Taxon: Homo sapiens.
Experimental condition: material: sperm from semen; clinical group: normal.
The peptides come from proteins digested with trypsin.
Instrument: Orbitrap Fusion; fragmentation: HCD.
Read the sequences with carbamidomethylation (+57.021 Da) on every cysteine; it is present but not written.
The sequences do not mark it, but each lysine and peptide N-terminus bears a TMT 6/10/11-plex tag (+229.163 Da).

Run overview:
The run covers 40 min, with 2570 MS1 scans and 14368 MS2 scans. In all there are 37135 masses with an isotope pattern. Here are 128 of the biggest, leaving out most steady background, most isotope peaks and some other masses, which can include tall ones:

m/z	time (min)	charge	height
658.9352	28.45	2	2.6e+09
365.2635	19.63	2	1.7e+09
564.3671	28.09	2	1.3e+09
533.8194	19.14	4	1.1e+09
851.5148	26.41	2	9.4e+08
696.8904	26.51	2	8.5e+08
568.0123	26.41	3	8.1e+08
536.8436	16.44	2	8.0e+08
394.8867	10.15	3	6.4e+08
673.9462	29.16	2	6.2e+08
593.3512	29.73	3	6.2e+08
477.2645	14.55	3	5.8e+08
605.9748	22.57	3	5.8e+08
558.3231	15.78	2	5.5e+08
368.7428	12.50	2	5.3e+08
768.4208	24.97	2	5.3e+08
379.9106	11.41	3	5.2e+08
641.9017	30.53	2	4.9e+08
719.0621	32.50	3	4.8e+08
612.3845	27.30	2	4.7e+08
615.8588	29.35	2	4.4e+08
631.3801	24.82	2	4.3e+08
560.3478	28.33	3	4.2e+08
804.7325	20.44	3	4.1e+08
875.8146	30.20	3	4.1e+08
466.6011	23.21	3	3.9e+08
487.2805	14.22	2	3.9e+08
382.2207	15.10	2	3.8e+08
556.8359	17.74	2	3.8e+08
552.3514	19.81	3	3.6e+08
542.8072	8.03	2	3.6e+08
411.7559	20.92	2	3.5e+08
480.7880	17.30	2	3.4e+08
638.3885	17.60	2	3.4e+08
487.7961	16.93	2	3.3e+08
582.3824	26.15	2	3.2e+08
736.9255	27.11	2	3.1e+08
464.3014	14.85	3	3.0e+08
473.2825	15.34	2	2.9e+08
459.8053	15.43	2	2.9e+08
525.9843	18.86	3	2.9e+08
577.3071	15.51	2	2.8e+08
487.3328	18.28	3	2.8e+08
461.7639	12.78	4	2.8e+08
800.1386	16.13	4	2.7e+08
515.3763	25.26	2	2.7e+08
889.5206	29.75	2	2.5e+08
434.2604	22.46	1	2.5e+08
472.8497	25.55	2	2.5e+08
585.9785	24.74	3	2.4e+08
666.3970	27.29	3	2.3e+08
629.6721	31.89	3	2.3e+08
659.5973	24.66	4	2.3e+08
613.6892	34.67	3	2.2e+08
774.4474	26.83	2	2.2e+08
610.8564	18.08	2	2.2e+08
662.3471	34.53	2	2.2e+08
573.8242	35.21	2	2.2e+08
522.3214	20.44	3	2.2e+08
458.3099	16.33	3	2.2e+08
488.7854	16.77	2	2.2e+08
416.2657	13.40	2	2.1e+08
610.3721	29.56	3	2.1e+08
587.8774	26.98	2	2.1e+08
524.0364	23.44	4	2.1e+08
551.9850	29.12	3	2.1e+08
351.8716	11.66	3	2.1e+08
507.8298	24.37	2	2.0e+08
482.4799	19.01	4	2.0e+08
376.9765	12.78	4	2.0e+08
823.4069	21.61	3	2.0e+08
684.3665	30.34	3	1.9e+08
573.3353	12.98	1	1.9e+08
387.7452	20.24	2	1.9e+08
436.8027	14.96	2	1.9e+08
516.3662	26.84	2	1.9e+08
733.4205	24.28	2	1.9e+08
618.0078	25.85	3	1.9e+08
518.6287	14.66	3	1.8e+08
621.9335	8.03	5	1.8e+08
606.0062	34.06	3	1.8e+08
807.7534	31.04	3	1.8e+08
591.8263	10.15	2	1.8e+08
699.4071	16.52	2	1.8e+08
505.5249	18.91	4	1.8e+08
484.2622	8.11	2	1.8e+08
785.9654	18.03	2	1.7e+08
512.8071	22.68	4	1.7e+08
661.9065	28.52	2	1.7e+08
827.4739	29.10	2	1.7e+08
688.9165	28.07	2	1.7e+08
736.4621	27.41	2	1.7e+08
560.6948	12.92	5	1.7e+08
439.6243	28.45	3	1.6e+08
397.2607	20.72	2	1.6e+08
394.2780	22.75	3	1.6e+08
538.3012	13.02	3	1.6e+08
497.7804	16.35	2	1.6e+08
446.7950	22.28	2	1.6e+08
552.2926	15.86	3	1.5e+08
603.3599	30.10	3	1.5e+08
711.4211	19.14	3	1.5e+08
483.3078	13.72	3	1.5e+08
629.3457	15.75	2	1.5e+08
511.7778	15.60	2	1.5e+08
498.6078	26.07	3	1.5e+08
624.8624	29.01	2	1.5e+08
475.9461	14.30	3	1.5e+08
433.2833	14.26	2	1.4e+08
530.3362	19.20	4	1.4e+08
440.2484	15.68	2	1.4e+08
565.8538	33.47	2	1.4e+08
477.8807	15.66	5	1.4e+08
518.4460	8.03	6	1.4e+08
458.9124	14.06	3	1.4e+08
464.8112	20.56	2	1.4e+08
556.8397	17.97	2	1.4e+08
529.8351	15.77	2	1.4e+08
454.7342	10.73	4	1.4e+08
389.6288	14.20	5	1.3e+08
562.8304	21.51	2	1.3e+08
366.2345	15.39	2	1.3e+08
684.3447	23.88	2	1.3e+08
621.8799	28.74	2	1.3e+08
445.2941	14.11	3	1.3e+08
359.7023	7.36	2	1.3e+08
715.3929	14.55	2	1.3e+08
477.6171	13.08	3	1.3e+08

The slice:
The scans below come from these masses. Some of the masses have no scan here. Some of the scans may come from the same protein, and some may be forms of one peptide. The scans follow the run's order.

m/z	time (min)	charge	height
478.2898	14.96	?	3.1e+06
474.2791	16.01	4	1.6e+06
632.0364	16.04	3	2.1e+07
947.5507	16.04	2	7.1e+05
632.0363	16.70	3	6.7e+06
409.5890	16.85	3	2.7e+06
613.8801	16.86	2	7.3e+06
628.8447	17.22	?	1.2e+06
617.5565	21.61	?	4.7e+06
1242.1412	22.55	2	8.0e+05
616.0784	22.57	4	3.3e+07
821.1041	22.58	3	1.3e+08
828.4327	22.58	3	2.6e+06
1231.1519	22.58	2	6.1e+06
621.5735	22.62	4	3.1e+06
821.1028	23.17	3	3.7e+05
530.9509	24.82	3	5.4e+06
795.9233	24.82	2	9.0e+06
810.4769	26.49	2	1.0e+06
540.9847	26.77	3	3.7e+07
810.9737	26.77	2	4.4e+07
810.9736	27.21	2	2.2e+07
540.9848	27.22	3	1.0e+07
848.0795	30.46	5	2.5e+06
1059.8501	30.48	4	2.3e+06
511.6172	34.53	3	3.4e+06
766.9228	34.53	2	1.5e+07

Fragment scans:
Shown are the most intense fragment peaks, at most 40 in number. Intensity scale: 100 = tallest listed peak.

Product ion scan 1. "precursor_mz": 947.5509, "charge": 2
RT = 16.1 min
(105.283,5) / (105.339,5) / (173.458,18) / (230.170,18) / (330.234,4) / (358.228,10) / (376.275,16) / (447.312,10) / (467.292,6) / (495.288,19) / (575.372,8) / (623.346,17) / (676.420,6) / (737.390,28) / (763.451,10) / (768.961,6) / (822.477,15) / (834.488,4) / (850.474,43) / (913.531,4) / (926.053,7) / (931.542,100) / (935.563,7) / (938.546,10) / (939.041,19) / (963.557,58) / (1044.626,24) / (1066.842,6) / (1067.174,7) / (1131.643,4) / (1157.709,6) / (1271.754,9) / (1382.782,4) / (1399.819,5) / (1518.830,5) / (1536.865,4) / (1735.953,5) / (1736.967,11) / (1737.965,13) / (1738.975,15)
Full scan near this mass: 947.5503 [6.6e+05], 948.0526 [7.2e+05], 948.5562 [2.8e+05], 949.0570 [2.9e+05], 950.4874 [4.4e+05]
Peak labels: 230.170 -> intact tag | 330.234 -> a2+ | 358.228 -> b2+ | 376.275 -> y1+ | 447.312 -> y2+ | 467.292 -> a3+ | 495.288 -> b3+ | 575.372 -> y4+ | 623.346 -> b4+ | 676.420 -> y5+ | 737.390 -> b5+ | 763.451 -> y6+ | 822.477 -> a6+ | 834.488 -> y7+ | 850.474 -> b6+ | 913.531 -> y8-H2O+ | 931.542 -> y8+ | 935.563 -> a7+ | 938.546 -> parent-H2O++ | 939.041 -> parent-NH3++ | 963.557 -> b7+ | 1044.626 -> y9+ | 1131.643 -> b9+ | 1157.709 -> y10+ | 1271.754 -> y11+ | 1382.782 -> y12-NH3+ | 1399.819 -> y12+ | 1518.830 -> b14+ | 1536.865 -> y13+
Interpretation: GAHQNIIPASTGAAK
P(correct): 99%
Source protein: Glyceraldehyde-3-phosphate dehydrogenase, testis-specific (GAPDHS, O14556)

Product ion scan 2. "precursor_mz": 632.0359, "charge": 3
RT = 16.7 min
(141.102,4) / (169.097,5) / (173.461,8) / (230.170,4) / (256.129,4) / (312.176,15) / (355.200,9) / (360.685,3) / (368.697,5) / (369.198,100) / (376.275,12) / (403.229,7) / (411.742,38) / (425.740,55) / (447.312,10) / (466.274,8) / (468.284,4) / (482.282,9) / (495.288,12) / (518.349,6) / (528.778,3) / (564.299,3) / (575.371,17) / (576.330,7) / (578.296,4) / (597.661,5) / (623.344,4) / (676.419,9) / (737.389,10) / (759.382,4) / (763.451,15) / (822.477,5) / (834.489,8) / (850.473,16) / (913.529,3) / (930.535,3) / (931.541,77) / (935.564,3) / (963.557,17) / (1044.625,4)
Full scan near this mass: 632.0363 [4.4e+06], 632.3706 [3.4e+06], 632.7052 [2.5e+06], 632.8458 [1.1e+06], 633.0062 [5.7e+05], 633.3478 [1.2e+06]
Same neutral mass as scan 1, in a different charge state. Shared peaks include that scan's y1+, y2+, y4+, y5+, y6+, y7+, y8+ and y9+.
Peak labels: 141.102 -> int PA-CO | 169.097 -> int PA | 230.170 -> intact tag | 256.129 -> int PAS | 312.176 -> b4++ | 360.685 -> b5-NH3++ | 369.198 -> b5++ | 376.275 -> y1+ | 425.740 -> b6++ | 447.312 -> y2+ | 466.274 -> y8++ | 482.282 -> b7++ | 495.288 -> b3+ | 518.349 -> y3+ | 575.371 -> y4+ | 623.344 -> b4+ | 676.419 -> y5+ | 737.389 -> b5+ | 763.451 -> y6+ | 822.477 -> a6+ | 834.489 -> y7+ | 850.473 -> b6+ | 913.529 -> y8-H2O+ | 931.541 -> y8+ | 935.564 -> a7+ | 963.557 -> b7+ | 1044.625 -> y9+
Interpretation: GAHQNIIPASTGAAK
P(correct): 99%
Source protein: Glyceraldehyde-3-phosphate dehydrogenase, testis-specific (GAPDHS, O14556)

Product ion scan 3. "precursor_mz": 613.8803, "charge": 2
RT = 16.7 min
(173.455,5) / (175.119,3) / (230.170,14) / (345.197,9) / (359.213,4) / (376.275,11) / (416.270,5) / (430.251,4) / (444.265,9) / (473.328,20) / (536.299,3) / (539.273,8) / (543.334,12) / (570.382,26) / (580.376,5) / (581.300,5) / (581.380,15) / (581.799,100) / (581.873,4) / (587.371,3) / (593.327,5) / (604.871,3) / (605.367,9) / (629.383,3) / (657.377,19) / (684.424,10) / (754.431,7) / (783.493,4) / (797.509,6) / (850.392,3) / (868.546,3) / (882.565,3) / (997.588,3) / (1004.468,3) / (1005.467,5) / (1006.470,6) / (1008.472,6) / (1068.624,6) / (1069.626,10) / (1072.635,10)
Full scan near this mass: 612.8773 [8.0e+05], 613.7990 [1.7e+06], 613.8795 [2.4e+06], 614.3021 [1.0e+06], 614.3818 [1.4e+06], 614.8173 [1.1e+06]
Peak labels: 230.170 -> intact tag | 345.197 -> b1+ | 376.275 -> y1+ | 416.270 -> a2+ | 444.265 -> b2+ | 473.328 -> y2+ | 543.334 -> b3+ | 570.382 -> y3+ | 604.871 -> parent-H2O++ | 605.367 -> parent-NH3++ | 629.383 -> a4+ | 657.377 -> b4+ | 684.424 -> y4+ | 754.431 -> b5+ | 783.493 -> y5+ | 882.565 -> y6+
Interpretation: DVVNPPK
P(correct): 99%
Source protein: EF-hand domain-containing family member B (EFHB, Q8N7U6)

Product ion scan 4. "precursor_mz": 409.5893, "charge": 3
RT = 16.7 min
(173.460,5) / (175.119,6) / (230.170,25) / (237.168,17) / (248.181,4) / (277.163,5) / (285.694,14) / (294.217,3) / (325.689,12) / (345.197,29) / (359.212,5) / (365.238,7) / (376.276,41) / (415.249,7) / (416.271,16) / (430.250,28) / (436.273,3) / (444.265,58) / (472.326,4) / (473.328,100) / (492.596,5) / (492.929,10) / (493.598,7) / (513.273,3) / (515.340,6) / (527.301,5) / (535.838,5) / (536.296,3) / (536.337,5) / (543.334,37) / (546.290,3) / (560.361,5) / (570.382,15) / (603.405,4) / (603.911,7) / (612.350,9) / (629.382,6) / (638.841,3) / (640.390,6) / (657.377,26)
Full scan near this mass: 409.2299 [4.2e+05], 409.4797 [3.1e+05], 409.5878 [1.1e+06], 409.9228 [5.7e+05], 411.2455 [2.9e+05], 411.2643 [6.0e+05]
Same neutral mass as scan 3, at another charge and at about the same time. Recurring here: scan 3's b1+, b2+, b3+, b4+, y1+, y2+ and y3+.
Peak labels: 230.170 -> intact tag | 237.168 -> y2++ | 285.694 -> y3++ | 345.197 -> b1+ | 376.276 -> y1+ | 416.271 -> a2+ | 444.265 -> b2+ | 473.328 -> y2+ | 515.340 -> a3+ | 543.334 -> b3+ | 570.382 -> y3+ | 629.382 -> a4+ | 657.377 -> b4+
Interpretation: DVVNPPK
P(correct): 99%
Source protein: EF-hand domain-containing family member B (EFHB, Q8N7U6)

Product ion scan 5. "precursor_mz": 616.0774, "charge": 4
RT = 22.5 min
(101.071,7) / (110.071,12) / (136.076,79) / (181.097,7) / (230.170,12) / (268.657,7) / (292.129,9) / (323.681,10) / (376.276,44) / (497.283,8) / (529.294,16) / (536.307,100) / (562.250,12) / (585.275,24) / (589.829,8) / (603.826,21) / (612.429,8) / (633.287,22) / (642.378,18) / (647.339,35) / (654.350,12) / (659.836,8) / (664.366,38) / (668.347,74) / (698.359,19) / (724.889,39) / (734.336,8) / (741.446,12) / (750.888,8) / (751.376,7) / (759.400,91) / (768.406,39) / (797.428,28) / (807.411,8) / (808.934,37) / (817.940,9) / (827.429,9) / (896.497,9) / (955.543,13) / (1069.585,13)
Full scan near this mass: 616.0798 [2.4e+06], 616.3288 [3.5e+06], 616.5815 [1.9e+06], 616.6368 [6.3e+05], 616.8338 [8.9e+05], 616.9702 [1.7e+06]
Peak labels: 101.071 -> imm Q | 110.071 -> imm H | 136.076 -> imm Y | 230.170 -> intact tag | 268.657 -> y2++ | 292.129 -> int YQ | 376.276 -> y1+ | 529.294 -> b3+ | 536.307 -> y2+ | 603.826 -> b9++ | 642.378 -> b4+ | 647.339 -> y3-NH3+ | 659.836 -> b10-NH3++ | 664.366 -> y3+ | 668.347 -> b10++ | 724.889 -> b11++ | 741.446 -> b5+ | 759.400 -> b12-H2O++ | 768.406 -> b12++ | 808.934 -> b13-H2O++ | 817.940 -> b13++ | 827.429 -> y4+ | 955.543 -> b7+ | 1069.585 -> b8+
Interpretation: NGQLVVDNHEISVYQCK
P(correct): 99%
Source protein: Glyceraldehyde-3-phosphate dehydrogenase, testis-specific (GAPDHS, O14556)

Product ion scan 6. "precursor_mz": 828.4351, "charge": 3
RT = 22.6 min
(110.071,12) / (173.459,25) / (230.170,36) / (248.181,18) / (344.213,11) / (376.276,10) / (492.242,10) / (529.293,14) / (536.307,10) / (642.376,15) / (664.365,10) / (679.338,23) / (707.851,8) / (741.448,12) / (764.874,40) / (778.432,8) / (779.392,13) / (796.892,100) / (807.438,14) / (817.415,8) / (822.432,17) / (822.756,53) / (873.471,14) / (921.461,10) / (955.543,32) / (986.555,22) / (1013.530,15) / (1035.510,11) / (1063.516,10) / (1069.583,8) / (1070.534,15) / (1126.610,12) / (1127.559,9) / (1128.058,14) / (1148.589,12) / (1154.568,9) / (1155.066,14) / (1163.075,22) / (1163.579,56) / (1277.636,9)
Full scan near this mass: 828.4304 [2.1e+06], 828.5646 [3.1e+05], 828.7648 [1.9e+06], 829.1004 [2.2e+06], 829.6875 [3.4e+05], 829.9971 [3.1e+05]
Against scan 5, this peptide measures about 22.00 Da heavier. Recurring here: that scan's b3+, b4+, b5+, b7+, b8+, y1+, y2+ and y3+. Moved by the same mass, divided by the ion's charge: that scan's b10++ to 679.338, b12++ to 779.392.
Peak labels: 110.071 -> imm H | 230.170 -> intact tag | 344.213 -> b1+ | 376.276 -> y1+ | 529.293 -> b3+ | 536.307 -> y2+ | 642.376 -> b4+ | 664.365 -> y3+ | 679.338 -> b10++ | 707.851 -> y9++ | 741.448 -> b5+ | 764.874 -> y10++ | 779.392 -> b12++ | 822.432 -> parent-H2O+++ | 822.756 -> parent-NH3+++ | 921.461 -> y13++ | 955.543 -> b7+ | 1013.530 -> y6+ | 1069.583 -> b8+ | 1070.534 -> y16++ | 1126.610 -> y7+ | 1277.636 -> y8+
Interpretation: NGQLVVDNHEISVYQCK + a sodium ion in place of a proton (+21.982 Da) (site open)
P(correct): 90%
Source protein: Glyceraldehyde-3-phosphate dehydrogenase, testis-specific (GAPDHS, O14556)

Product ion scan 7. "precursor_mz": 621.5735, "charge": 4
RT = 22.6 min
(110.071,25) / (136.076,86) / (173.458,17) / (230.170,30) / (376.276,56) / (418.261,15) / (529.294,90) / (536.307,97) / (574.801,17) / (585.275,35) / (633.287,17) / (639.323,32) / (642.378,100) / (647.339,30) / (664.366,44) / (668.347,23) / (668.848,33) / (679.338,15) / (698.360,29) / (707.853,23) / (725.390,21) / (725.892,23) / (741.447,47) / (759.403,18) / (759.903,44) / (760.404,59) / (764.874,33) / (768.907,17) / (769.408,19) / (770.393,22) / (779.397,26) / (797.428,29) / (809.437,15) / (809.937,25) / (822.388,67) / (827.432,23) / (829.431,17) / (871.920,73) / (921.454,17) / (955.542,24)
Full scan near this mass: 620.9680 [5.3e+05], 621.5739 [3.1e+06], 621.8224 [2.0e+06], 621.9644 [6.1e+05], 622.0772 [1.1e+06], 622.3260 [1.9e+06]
The same neutral mass as scan 6, in a different charge state and at about the same time. The peaks in common include scan 6's b10++, b12++, y1+, y2+, y3+, y9++, y10++ and y13++.
Peak labels: 110.071 -> imm H | 136.076 -> imm Y | 230.170 -> intact tag | 376.276 -> y1+ | 529.294 -> b3+ | 536.307 -> y2+ | 639.323 -> y8++ | 642.378 -> b4+ | 647.339 -> y3-NH3+ | 664.366 -> y3+ | 679.338 -> b10++ | 707.853 -> y9++ | 741.447 -> b5+ | 764.874 -> y10++ | 770.393 -> b12-H2O++ | 779.397 -> b12++ | 822.388 -> y11++ | 827.432 -> y4+ | 871.920 -> y12++ | 921.454 -> y13++ | 955.542 -> b7+
Interpretation: NGQLVVDNHEISVYQCK plus a sodium ion in place of a proton (+21.982 Da), site not determined
P(correct): 90%
Source protein: Glyceraldehyde-3-phosphate dehydrogenase, testis-specific (GAPDHS, O14556)

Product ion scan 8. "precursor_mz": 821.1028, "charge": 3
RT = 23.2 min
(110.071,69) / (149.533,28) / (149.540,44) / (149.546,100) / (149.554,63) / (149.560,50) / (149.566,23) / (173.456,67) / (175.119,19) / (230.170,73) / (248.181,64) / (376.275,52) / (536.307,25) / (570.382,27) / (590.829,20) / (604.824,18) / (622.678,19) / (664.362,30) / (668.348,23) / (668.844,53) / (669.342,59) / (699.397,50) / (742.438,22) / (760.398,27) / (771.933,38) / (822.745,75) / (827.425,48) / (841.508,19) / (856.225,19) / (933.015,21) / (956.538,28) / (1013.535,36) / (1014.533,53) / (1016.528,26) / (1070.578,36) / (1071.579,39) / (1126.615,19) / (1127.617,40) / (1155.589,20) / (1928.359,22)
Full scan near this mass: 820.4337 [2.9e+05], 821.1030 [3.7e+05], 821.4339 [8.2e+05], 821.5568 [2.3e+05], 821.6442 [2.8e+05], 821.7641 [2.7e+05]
The same neutral mass as scan 5, in a different charge state. Shared peaks include scan 5's b10++, y1+, y2+, y3+ and y4+.
Peak labels: 110.071 -> imm H | 230.170 -> intact tag | 376.275 -> y1+ | 536.307 -> y2+ | 664.362 -> y3+ | 668.348 -> b10++ | 827.425 -> y4+ | 1013.535 -> y6+ | 1126.615 -> y7+
Interpretation: NGQLVVDNHEISVYQCK
P(correct): 90%
Source protein: Glyceraldehyde-3-phosphate dehydrogenase, testis-specific (GAPDHS, O14556)

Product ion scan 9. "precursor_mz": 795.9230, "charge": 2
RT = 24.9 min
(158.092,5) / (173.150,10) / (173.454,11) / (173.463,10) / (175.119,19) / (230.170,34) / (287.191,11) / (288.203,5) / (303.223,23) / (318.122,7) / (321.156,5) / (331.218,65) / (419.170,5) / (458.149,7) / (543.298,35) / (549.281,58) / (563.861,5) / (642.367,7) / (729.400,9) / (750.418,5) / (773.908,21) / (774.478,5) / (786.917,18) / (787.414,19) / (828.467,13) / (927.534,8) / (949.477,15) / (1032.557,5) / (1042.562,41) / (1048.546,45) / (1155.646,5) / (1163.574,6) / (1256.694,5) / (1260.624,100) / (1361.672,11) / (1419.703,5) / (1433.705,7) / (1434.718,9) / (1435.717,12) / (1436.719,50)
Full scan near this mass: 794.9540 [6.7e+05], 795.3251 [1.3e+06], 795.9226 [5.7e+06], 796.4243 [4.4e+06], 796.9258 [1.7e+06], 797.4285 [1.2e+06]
Peak labels: 158.092 -> y1-NH3+ | 175.119 -> y1+ | 230.170 -> intact tag | 303.223 -> a1+ | 318.122 -> y2-NH3+ | 331.218 -> b1+ | 419.170 -> y3-NH3+ | 543.298 -> b3+ | 549.281 -> y4+ | 642.367 -> b4+ | 729.400 -> b5+ | 786.917 -> parent-H2O++ | 787.414 -> parent-NH3++ | 828.467 -> b6+ | 927.534 -> b7+ | 949.477 -> y8+ | 1042.562 -> b8+ | 1048.546 -> y9+ | 1155.646 -> b9+ | 1163.574 -> y10+ | 1256.694 -> b10+ | 1260.624 -> y11+
Interpretation: TPDVSVVDLTCR
P(correct): 99%
Source protein: Glyceraldehyde-3-phosphate dehydrogenase, testis-specific (GAPDHS, O14556)

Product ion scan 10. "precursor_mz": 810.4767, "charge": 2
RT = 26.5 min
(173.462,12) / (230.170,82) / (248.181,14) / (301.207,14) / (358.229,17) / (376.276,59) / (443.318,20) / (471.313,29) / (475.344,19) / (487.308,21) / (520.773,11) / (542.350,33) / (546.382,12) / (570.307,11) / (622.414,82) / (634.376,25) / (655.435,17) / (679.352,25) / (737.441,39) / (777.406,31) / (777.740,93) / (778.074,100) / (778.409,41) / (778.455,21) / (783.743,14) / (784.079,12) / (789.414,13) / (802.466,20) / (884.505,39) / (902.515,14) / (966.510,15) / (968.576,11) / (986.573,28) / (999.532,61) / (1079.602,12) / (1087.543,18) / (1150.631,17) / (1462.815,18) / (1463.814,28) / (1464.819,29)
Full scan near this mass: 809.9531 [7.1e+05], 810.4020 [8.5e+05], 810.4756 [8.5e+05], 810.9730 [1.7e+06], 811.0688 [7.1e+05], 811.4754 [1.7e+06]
Peak labels: 230.170 -> intact tag | 301.207 -> b1+ | 358.229 -> b2+ | 376.276 -> y1+ | 443.318 -> a3+ | 471.313 -> b3+ | 475.344 -> y2+ | 542.350 -> b4+ | 622.414 -> y3+ | 655.435 -> b5+ | 884.505 -> b7+
Interpretation: AGIALNDNFVK
P(correct): 90%
Source protein: Glyceraldehyde-3-phosphate dehydrogenase, testis-specific (GAPDHS, O14556)

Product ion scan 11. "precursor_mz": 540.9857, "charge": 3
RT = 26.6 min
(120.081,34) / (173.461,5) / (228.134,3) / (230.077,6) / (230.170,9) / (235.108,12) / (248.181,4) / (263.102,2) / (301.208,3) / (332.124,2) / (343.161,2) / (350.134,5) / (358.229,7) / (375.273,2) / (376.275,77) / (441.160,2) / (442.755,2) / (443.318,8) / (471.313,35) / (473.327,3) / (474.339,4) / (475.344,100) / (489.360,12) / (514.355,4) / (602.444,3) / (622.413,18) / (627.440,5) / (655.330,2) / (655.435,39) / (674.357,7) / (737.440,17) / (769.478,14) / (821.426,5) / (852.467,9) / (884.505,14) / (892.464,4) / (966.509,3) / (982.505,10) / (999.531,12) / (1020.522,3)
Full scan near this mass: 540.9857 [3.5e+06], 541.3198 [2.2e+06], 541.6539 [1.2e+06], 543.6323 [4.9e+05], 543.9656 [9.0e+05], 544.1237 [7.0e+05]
Against scan 10, this peptide measures about 1.00 Da heavier. Shared peaks include that scan's b1+, b2+, b3+, b5+, b7+, y1+, y2+ and y3+.
Peak labels: 120.081 -> imm F | 228.134 -> int LN | 230.077 -> int ND | 230.170 -> intact tag | 235.108 -> int N[Deamidated]F-CO | 263.102 -> int N[Deamidated]F | 301.208 -> b1+ | 343.161 -> int LND | 358.229 -> b2+ | 376.275 -> y1+ | 443.318 -> a3+ | 471.313 -> b3+ | 475.344 -> y2+ | 622.413 -> y3+ | 627.440 -> a5+ | 655.435 -> b5+ | 737.440 -> y4+ | 769.478 -> b6+ | 852.467 -> y5+ | 884.505 -> b7+ | 966.509 -> y6+ | 982.505 -> b8-NH3+ | 999.531 -> b8+
Interpretation: AGIALNDN[Deamidated]FVK
P(correct): 99%
Source protein: Glyceraldehyde-3-phosphate dehydrogenase, testis-specific (GAPDHS, O14556)

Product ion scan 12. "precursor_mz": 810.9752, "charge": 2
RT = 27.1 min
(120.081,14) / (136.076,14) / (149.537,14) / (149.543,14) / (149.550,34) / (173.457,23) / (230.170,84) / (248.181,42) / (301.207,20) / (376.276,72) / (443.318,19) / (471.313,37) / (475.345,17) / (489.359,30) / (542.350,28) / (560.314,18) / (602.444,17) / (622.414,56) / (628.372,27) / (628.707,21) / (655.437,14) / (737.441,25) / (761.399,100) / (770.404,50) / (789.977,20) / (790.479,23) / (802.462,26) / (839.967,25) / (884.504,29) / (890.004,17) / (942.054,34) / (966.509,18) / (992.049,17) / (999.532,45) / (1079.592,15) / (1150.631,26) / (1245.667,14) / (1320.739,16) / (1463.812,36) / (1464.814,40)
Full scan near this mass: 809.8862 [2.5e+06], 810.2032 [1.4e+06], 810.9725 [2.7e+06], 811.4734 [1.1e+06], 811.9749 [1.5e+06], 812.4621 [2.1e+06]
The same neutral mass as scan 11, in a different charge state and at about the same time. The peaks in common include that scan's b5+, b7+, b8+, y1+, y2+, y3+, y4+ and y6+.
Peak labels: 120.081 -> imm F | 230.170 -> intact tag | 301.207 -> b1+ | 376.276 -> y1+ | 443.318 -> a3+ | 471.313 -> b3+ | 475.345 -> y2+ | 542.350 -> b4+ | 622.414 -> y3+ | 655.437 -> b5+ | 737.441 -> y4+ | 802.462 -> parent-NH3++ | 884.504 -> b7+ | 966.509 -> y6+ | 999.532 -> b8+ | 1079.592 -> y7+ | 1150.631 -> y8+ | 1245.667 -> b10+ | 1320.739 -> y10+
Interpretation: AGIALNDN[Deamidated]FVK
P(correct): 99%
Source protein: Glyceraldehyde-3-phosphate dehydrogenase, testis-specific (GAPDHS, O14556)

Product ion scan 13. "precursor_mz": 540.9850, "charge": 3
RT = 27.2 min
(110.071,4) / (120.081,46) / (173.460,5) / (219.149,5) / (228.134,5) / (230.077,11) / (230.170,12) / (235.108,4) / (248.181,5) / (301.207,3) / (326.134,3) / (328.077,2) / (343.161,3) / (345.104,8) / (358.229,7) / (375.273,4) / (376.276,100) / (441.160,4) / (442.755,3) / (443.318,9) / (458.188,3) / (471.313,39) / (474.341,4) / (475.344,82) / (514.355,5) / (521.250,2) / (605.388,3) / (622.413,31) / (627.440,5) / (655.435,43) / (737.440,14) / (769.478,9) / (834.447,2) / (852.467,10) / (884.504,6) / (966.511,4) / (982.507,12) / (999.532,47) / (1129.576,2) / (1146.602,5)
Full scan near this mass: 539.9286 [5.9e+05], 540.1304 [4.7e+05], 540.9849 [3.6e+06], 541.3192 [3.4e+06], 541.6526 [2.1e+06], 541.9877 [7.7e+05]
The same precursor as scan 11. Shared peaks include that scan's b7+, b8+, y1+, y2+, y3+, y4+, y5+ and y6+.
Peak labels: 120.081 -> imm F | 228.134 -> int LN | 230.077 -> int ND | 230.170 -> intact tag | 301.207 -> b1+ | 343.161 -> int LND | 345.104 -> int NDN[Deamidated] | 358.229 -> b2+ | 376.276 -> y1+ | 443.318 -> a3+ | 458.188 -> int LNDN[Deamidated] | 471.313 -> b3+ | 475.344 -> y2+ | 605.388 -> y3-NH3+ | 622.413 -> y3+ | 627.440 -> a5+ | 655.435 -> b5+ | 737.440 -> y4+ | 769.478 -> b6+ | 852.467 -> y5+ | 884.504 -> b7+ | 966.511 -> y6+ | 982.507 -> b8-NH3+ | 999.532 -> b8+ | 1129.576 -> b9-NH3+ | 1146.602 -> b9+
Interpretation: AGIALNDN[Deamidated]FVK
P(correct): 99%
Source protein: Glyceraldehyde-3-phosphate dehydrogenase, testis-specific (GAPDHS, O14556)

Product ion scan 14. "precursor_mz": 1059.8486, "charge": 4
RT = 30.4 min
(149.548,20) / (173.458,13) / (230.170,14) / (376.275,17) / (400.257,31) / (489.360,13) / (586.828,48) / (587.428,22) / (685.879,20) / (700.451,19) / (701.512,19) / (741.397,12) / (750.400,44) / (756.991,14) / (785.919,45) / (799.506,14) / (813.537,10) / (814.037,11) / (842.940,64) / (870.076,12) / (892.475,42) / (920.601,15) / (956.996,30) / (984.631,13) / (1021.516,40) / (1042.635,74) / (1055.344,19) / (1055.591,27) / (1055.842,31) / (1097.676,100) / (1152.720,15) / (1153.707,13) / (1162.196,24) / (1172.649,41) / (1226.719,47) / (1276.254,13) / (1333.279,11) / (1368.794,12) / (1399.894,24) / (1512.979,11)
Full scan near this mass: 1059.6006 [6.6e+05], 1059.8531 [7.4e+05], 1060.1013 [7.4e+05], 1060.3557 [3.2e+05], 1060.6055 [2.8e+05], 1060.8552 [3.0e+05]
Peak labels: 230.170 -> intact tag | 376.275 -> y1+ | 400.257 -> b3++ | 489.360 -> y2+ | 586.828 -> b6++ | 587.428 -> b1+ | 685.879 -> b8++ | 700.451 -> y8++ | 701.512 -> y4+ | 741.397 -> b9-H2O++ | 750.400 -> b9++ | 756.991 -> y9++ | 785.919 -> b10++ | 799.506 -> b3+ | 813.537 -> y10++ | 814.037 -> y10++ isotope | 842.940 -> b11++ | 870.076 -> y11++ | 892.475 -> b12++ | 920.601 -> y12++ | 956.996 -> b13++ | 984.631 -> y13++ | 1021.516 -> b14++ | 1042.635 -> y7+ | 1055.344 -> parent-NH3++++ | 1055.591 -> parent-NH3++++ isotope | 1055.842 -> parent-NH3++++ 2nd isotope | 1097.676 -> y15++ | 1162.196 -> y16++ | 1172.649 -> b6+ | 1226.719 -> y17++ | 1276.254 -> y18++ | 1333.279 -> y19++ | 1368.794 -> y20++ | 1399.894 -> y8+ | 1512.979 -> y9+
Interpretation: KPDCVNPTEANVEEPEQTLLIKPEDIVLK at M+1
P(correct): 99%
Source protein: EF-hand domain-containing family member B (EFHB, Q8N7U6)

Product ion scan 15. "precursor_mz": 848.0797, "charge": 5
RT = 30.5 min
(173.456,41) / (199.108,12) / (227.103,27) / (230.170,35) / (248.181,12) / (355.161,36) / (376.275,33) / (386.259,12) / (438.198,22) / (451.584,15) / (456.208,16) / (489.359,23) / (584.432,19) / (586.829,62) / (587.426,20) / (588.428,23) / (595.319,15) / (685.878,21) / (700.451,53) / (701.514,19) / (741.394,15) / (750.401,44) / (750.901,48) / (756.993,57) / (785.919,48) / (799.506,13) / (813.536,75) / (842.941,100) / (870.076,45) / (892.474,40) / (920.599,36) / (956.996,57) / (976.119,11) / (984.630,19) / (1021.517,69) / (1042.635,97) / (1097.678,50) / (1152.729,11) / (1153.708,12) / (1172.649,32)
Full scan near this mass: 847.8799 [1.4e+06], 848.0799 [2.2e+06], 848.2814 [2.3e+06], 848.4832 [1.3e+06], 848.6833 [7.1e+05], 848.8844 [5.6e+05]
Peak labels: 199.108 -> int PT | 227.103 -> int EP | 230.170 -> intact tag | 355.161 -> int PEQ | 376.275 -> y1+ | 456.208 -> int PEQT | 489.359 -> y2+ | 584.432 -> int LIK | 586.829 -> b6++ | 587.426 -> b1+ | 588.428 -> y3+ | 685.878 -> b8++ | 700.451 -> y8++ | 701.514 -> y4+ | 741.394 -> b9-H2O++ | 750.401 -> b9++ | 750.901 -> b9++ isotope | 756.993 -> y9++ | 785.919 -> b10++ | 799.506 -> b3+ | 813.536 -> y10++ | 842.941 -> b11++ | 870.076 -> y11++ | 892.474 -> b12++ | 920.599 -> y12++ | 956.996 -> b13++ | 976.119 -> y13-NH3++ | 984.630 -> y13++ | 1021.517 -> b14++ | 1042.635 -> y7+ | 1097.678 -> y15++ | 1172.649 -> b6+
Interpretation: KPDCVNPTEANVEEPEQTLLIKPEDIVLK at M+1
P(correct): 99%
Source protein: EF-hand domain-containing family member B (EFHB, Q8N7U6)

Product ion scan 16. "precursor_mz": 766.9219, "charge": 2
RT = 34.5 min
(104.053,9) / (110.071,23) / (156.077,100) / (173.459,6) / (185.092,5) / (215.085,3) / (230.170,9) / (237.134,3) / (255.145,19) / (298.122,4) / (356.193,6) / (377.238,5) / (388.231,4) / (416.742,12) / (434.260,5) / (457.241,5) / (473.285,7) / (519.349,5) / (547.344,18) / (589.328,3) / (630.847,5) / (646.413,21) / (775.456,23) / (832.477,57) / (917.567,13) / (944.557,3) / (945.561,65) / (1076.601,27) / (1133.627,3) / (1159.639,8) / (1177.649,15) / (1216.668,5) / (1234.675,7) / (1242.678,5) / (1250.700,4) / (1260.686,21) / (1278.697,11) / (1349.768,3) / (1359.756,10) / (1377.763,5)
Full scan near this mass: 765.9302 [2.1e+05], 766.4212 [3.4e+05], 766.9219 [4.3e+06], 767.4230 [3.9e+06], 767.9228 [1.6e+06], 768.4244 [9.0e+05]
Peak labels: 104.053 -> imm M | 110.071 -> imm H | 156.077 -> y1+ | 230.170 -> intact tag | 237.134 -> y2-H2O+ | 255.145 -> y2+ | 356.193 -> y3+ | 377.238 -> b1+ | 434.260 -> b2+ | 457.241 -> y4+ | 519.349 -> a3+ | 547.344 -> b3+ | 646.413 -> b4+ | 775.456 -> b5+ | 832.477 -> b6+ | 917.567 -> a7+ | 945.561 -> b7+ | 1076.601 -> b8+ | 1159.639 -> b9-H2O+ | 1177.649 -> b9+ | 1250.700 -> a10+ | 1260.686 -> b10-H2O+ | 1278.697 -> b10+ | 1349.768 -> a11+ | 1359.756 -> b11-H2O+ | 1377.763 -> b11+
Interpretation: FGIVEGLMTTVH
P(correct): 99%
Source protein: Glyceraldehyde-3-phosphate dehydrogenase, testis-specific (GAPDHS, O14556) (or a close relative)

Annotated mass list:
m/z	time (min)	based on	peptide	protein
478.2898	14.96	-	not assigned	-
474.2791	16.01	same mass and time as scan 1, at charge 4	GAHQNIIPASTGAAK	GAPDHS
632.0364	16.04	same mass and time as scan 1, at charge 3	GAHQNIIPASTGAAK	GAPDHS
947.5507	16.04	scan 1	GAHQNIIPASTGAAK	GAPDHS
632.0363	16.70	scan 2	GAHQNIIPASTGAAK	GAPDHS
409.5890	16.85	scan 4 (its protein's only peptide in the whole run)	DVVNPPK	EFHB (rests on one peptide)
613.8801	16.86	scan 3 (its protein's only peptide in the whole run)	DVVNPPK	EFHB (rests on one peptide)
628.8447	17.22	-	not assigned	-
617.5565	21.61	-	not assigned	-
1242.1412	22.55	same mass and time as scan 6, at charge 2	NGQLVVDNHEISVYQCK with a sodium ion in place of a proton (+21.982 Da); the site is not settled	GAPDHS
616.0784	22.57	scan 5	NGQLVVDNHEISVYQCK	GAPDHS
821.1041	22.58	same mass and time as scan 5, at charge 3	NGQLVVDNHEISVYQCK	GAPDHS
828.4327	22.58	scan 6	NGQLVVDNHEISVYQCK plus a sodium ion in place of a proton (+21.982 Da), site not determined	GAPDHS
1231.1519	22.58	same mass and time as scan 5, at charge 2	NGQLVVDNHEISVYQCK	GAPDHS
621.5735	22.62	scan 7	NGQLVVDNHEISVYQCK and a sodium ion in place of a proton (+21.982 Da), position not fixed by the fragments	GAPDHS
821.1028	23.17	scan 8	NGQLVVDNHEISVYQCK	GAPDHS
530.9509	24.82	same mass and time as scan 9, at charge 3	TPDVSVVDLTCR	GAPDHS
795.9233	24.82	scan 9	TPDVSVVDLTCR	GAPDHS
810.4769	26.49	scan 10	AGIALNDNFVK	GAPDHS
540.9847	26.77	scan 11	AGIALNDN[Deamidated]FVK	GAPDHS
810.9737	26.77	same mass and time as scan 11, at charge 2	AGIALNDN[Deamidated]FVK	GAPDHS
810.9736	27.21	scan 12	AGIALNDN[Deamidated]FVK	GAPDHS
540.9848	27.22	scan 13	AGIALNDN[Deamidated]FVK	GAPDHS
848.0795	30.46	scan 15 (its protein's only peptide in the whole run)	KPDCVNPTEANVEEPEQTLLIKPEDIVLK at M+1	EFHB (rests on one peptide)
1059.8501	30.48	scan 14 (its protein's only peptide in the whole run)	KPDCVNPTEANVEEPEQTLLIKPEDIVLK at M+1	EFHB (rests on one peptide)
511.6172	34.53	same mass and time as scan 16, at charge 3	FGIVEGLMTTVH	GAPDHS (or a close relative)
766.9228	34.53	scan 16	FGIVEGLMTTVH	GAPDHS (or a close relative)

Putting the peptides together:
- Scans 1, 2, 5, 6, 7, 8, 9, 10, 11, 12, 13 and 16: 5 peptides of Glyceraldehyde-3-phosphate dehydrogenase, testis-specific (GAPDHS, O14556). These scans cover residues 135-151, 240-251, 273-287, 309-320 and 371-381 of its 408 residues. 1 of the peptides could also come from a close relative.
- Scans 3, 4, 14 and 15: 2 peptides of EF-hand domain-containing family member B (EFHB, Q8N7U6). These scans cover residues 398-404 and 647-675 of its 833 residues.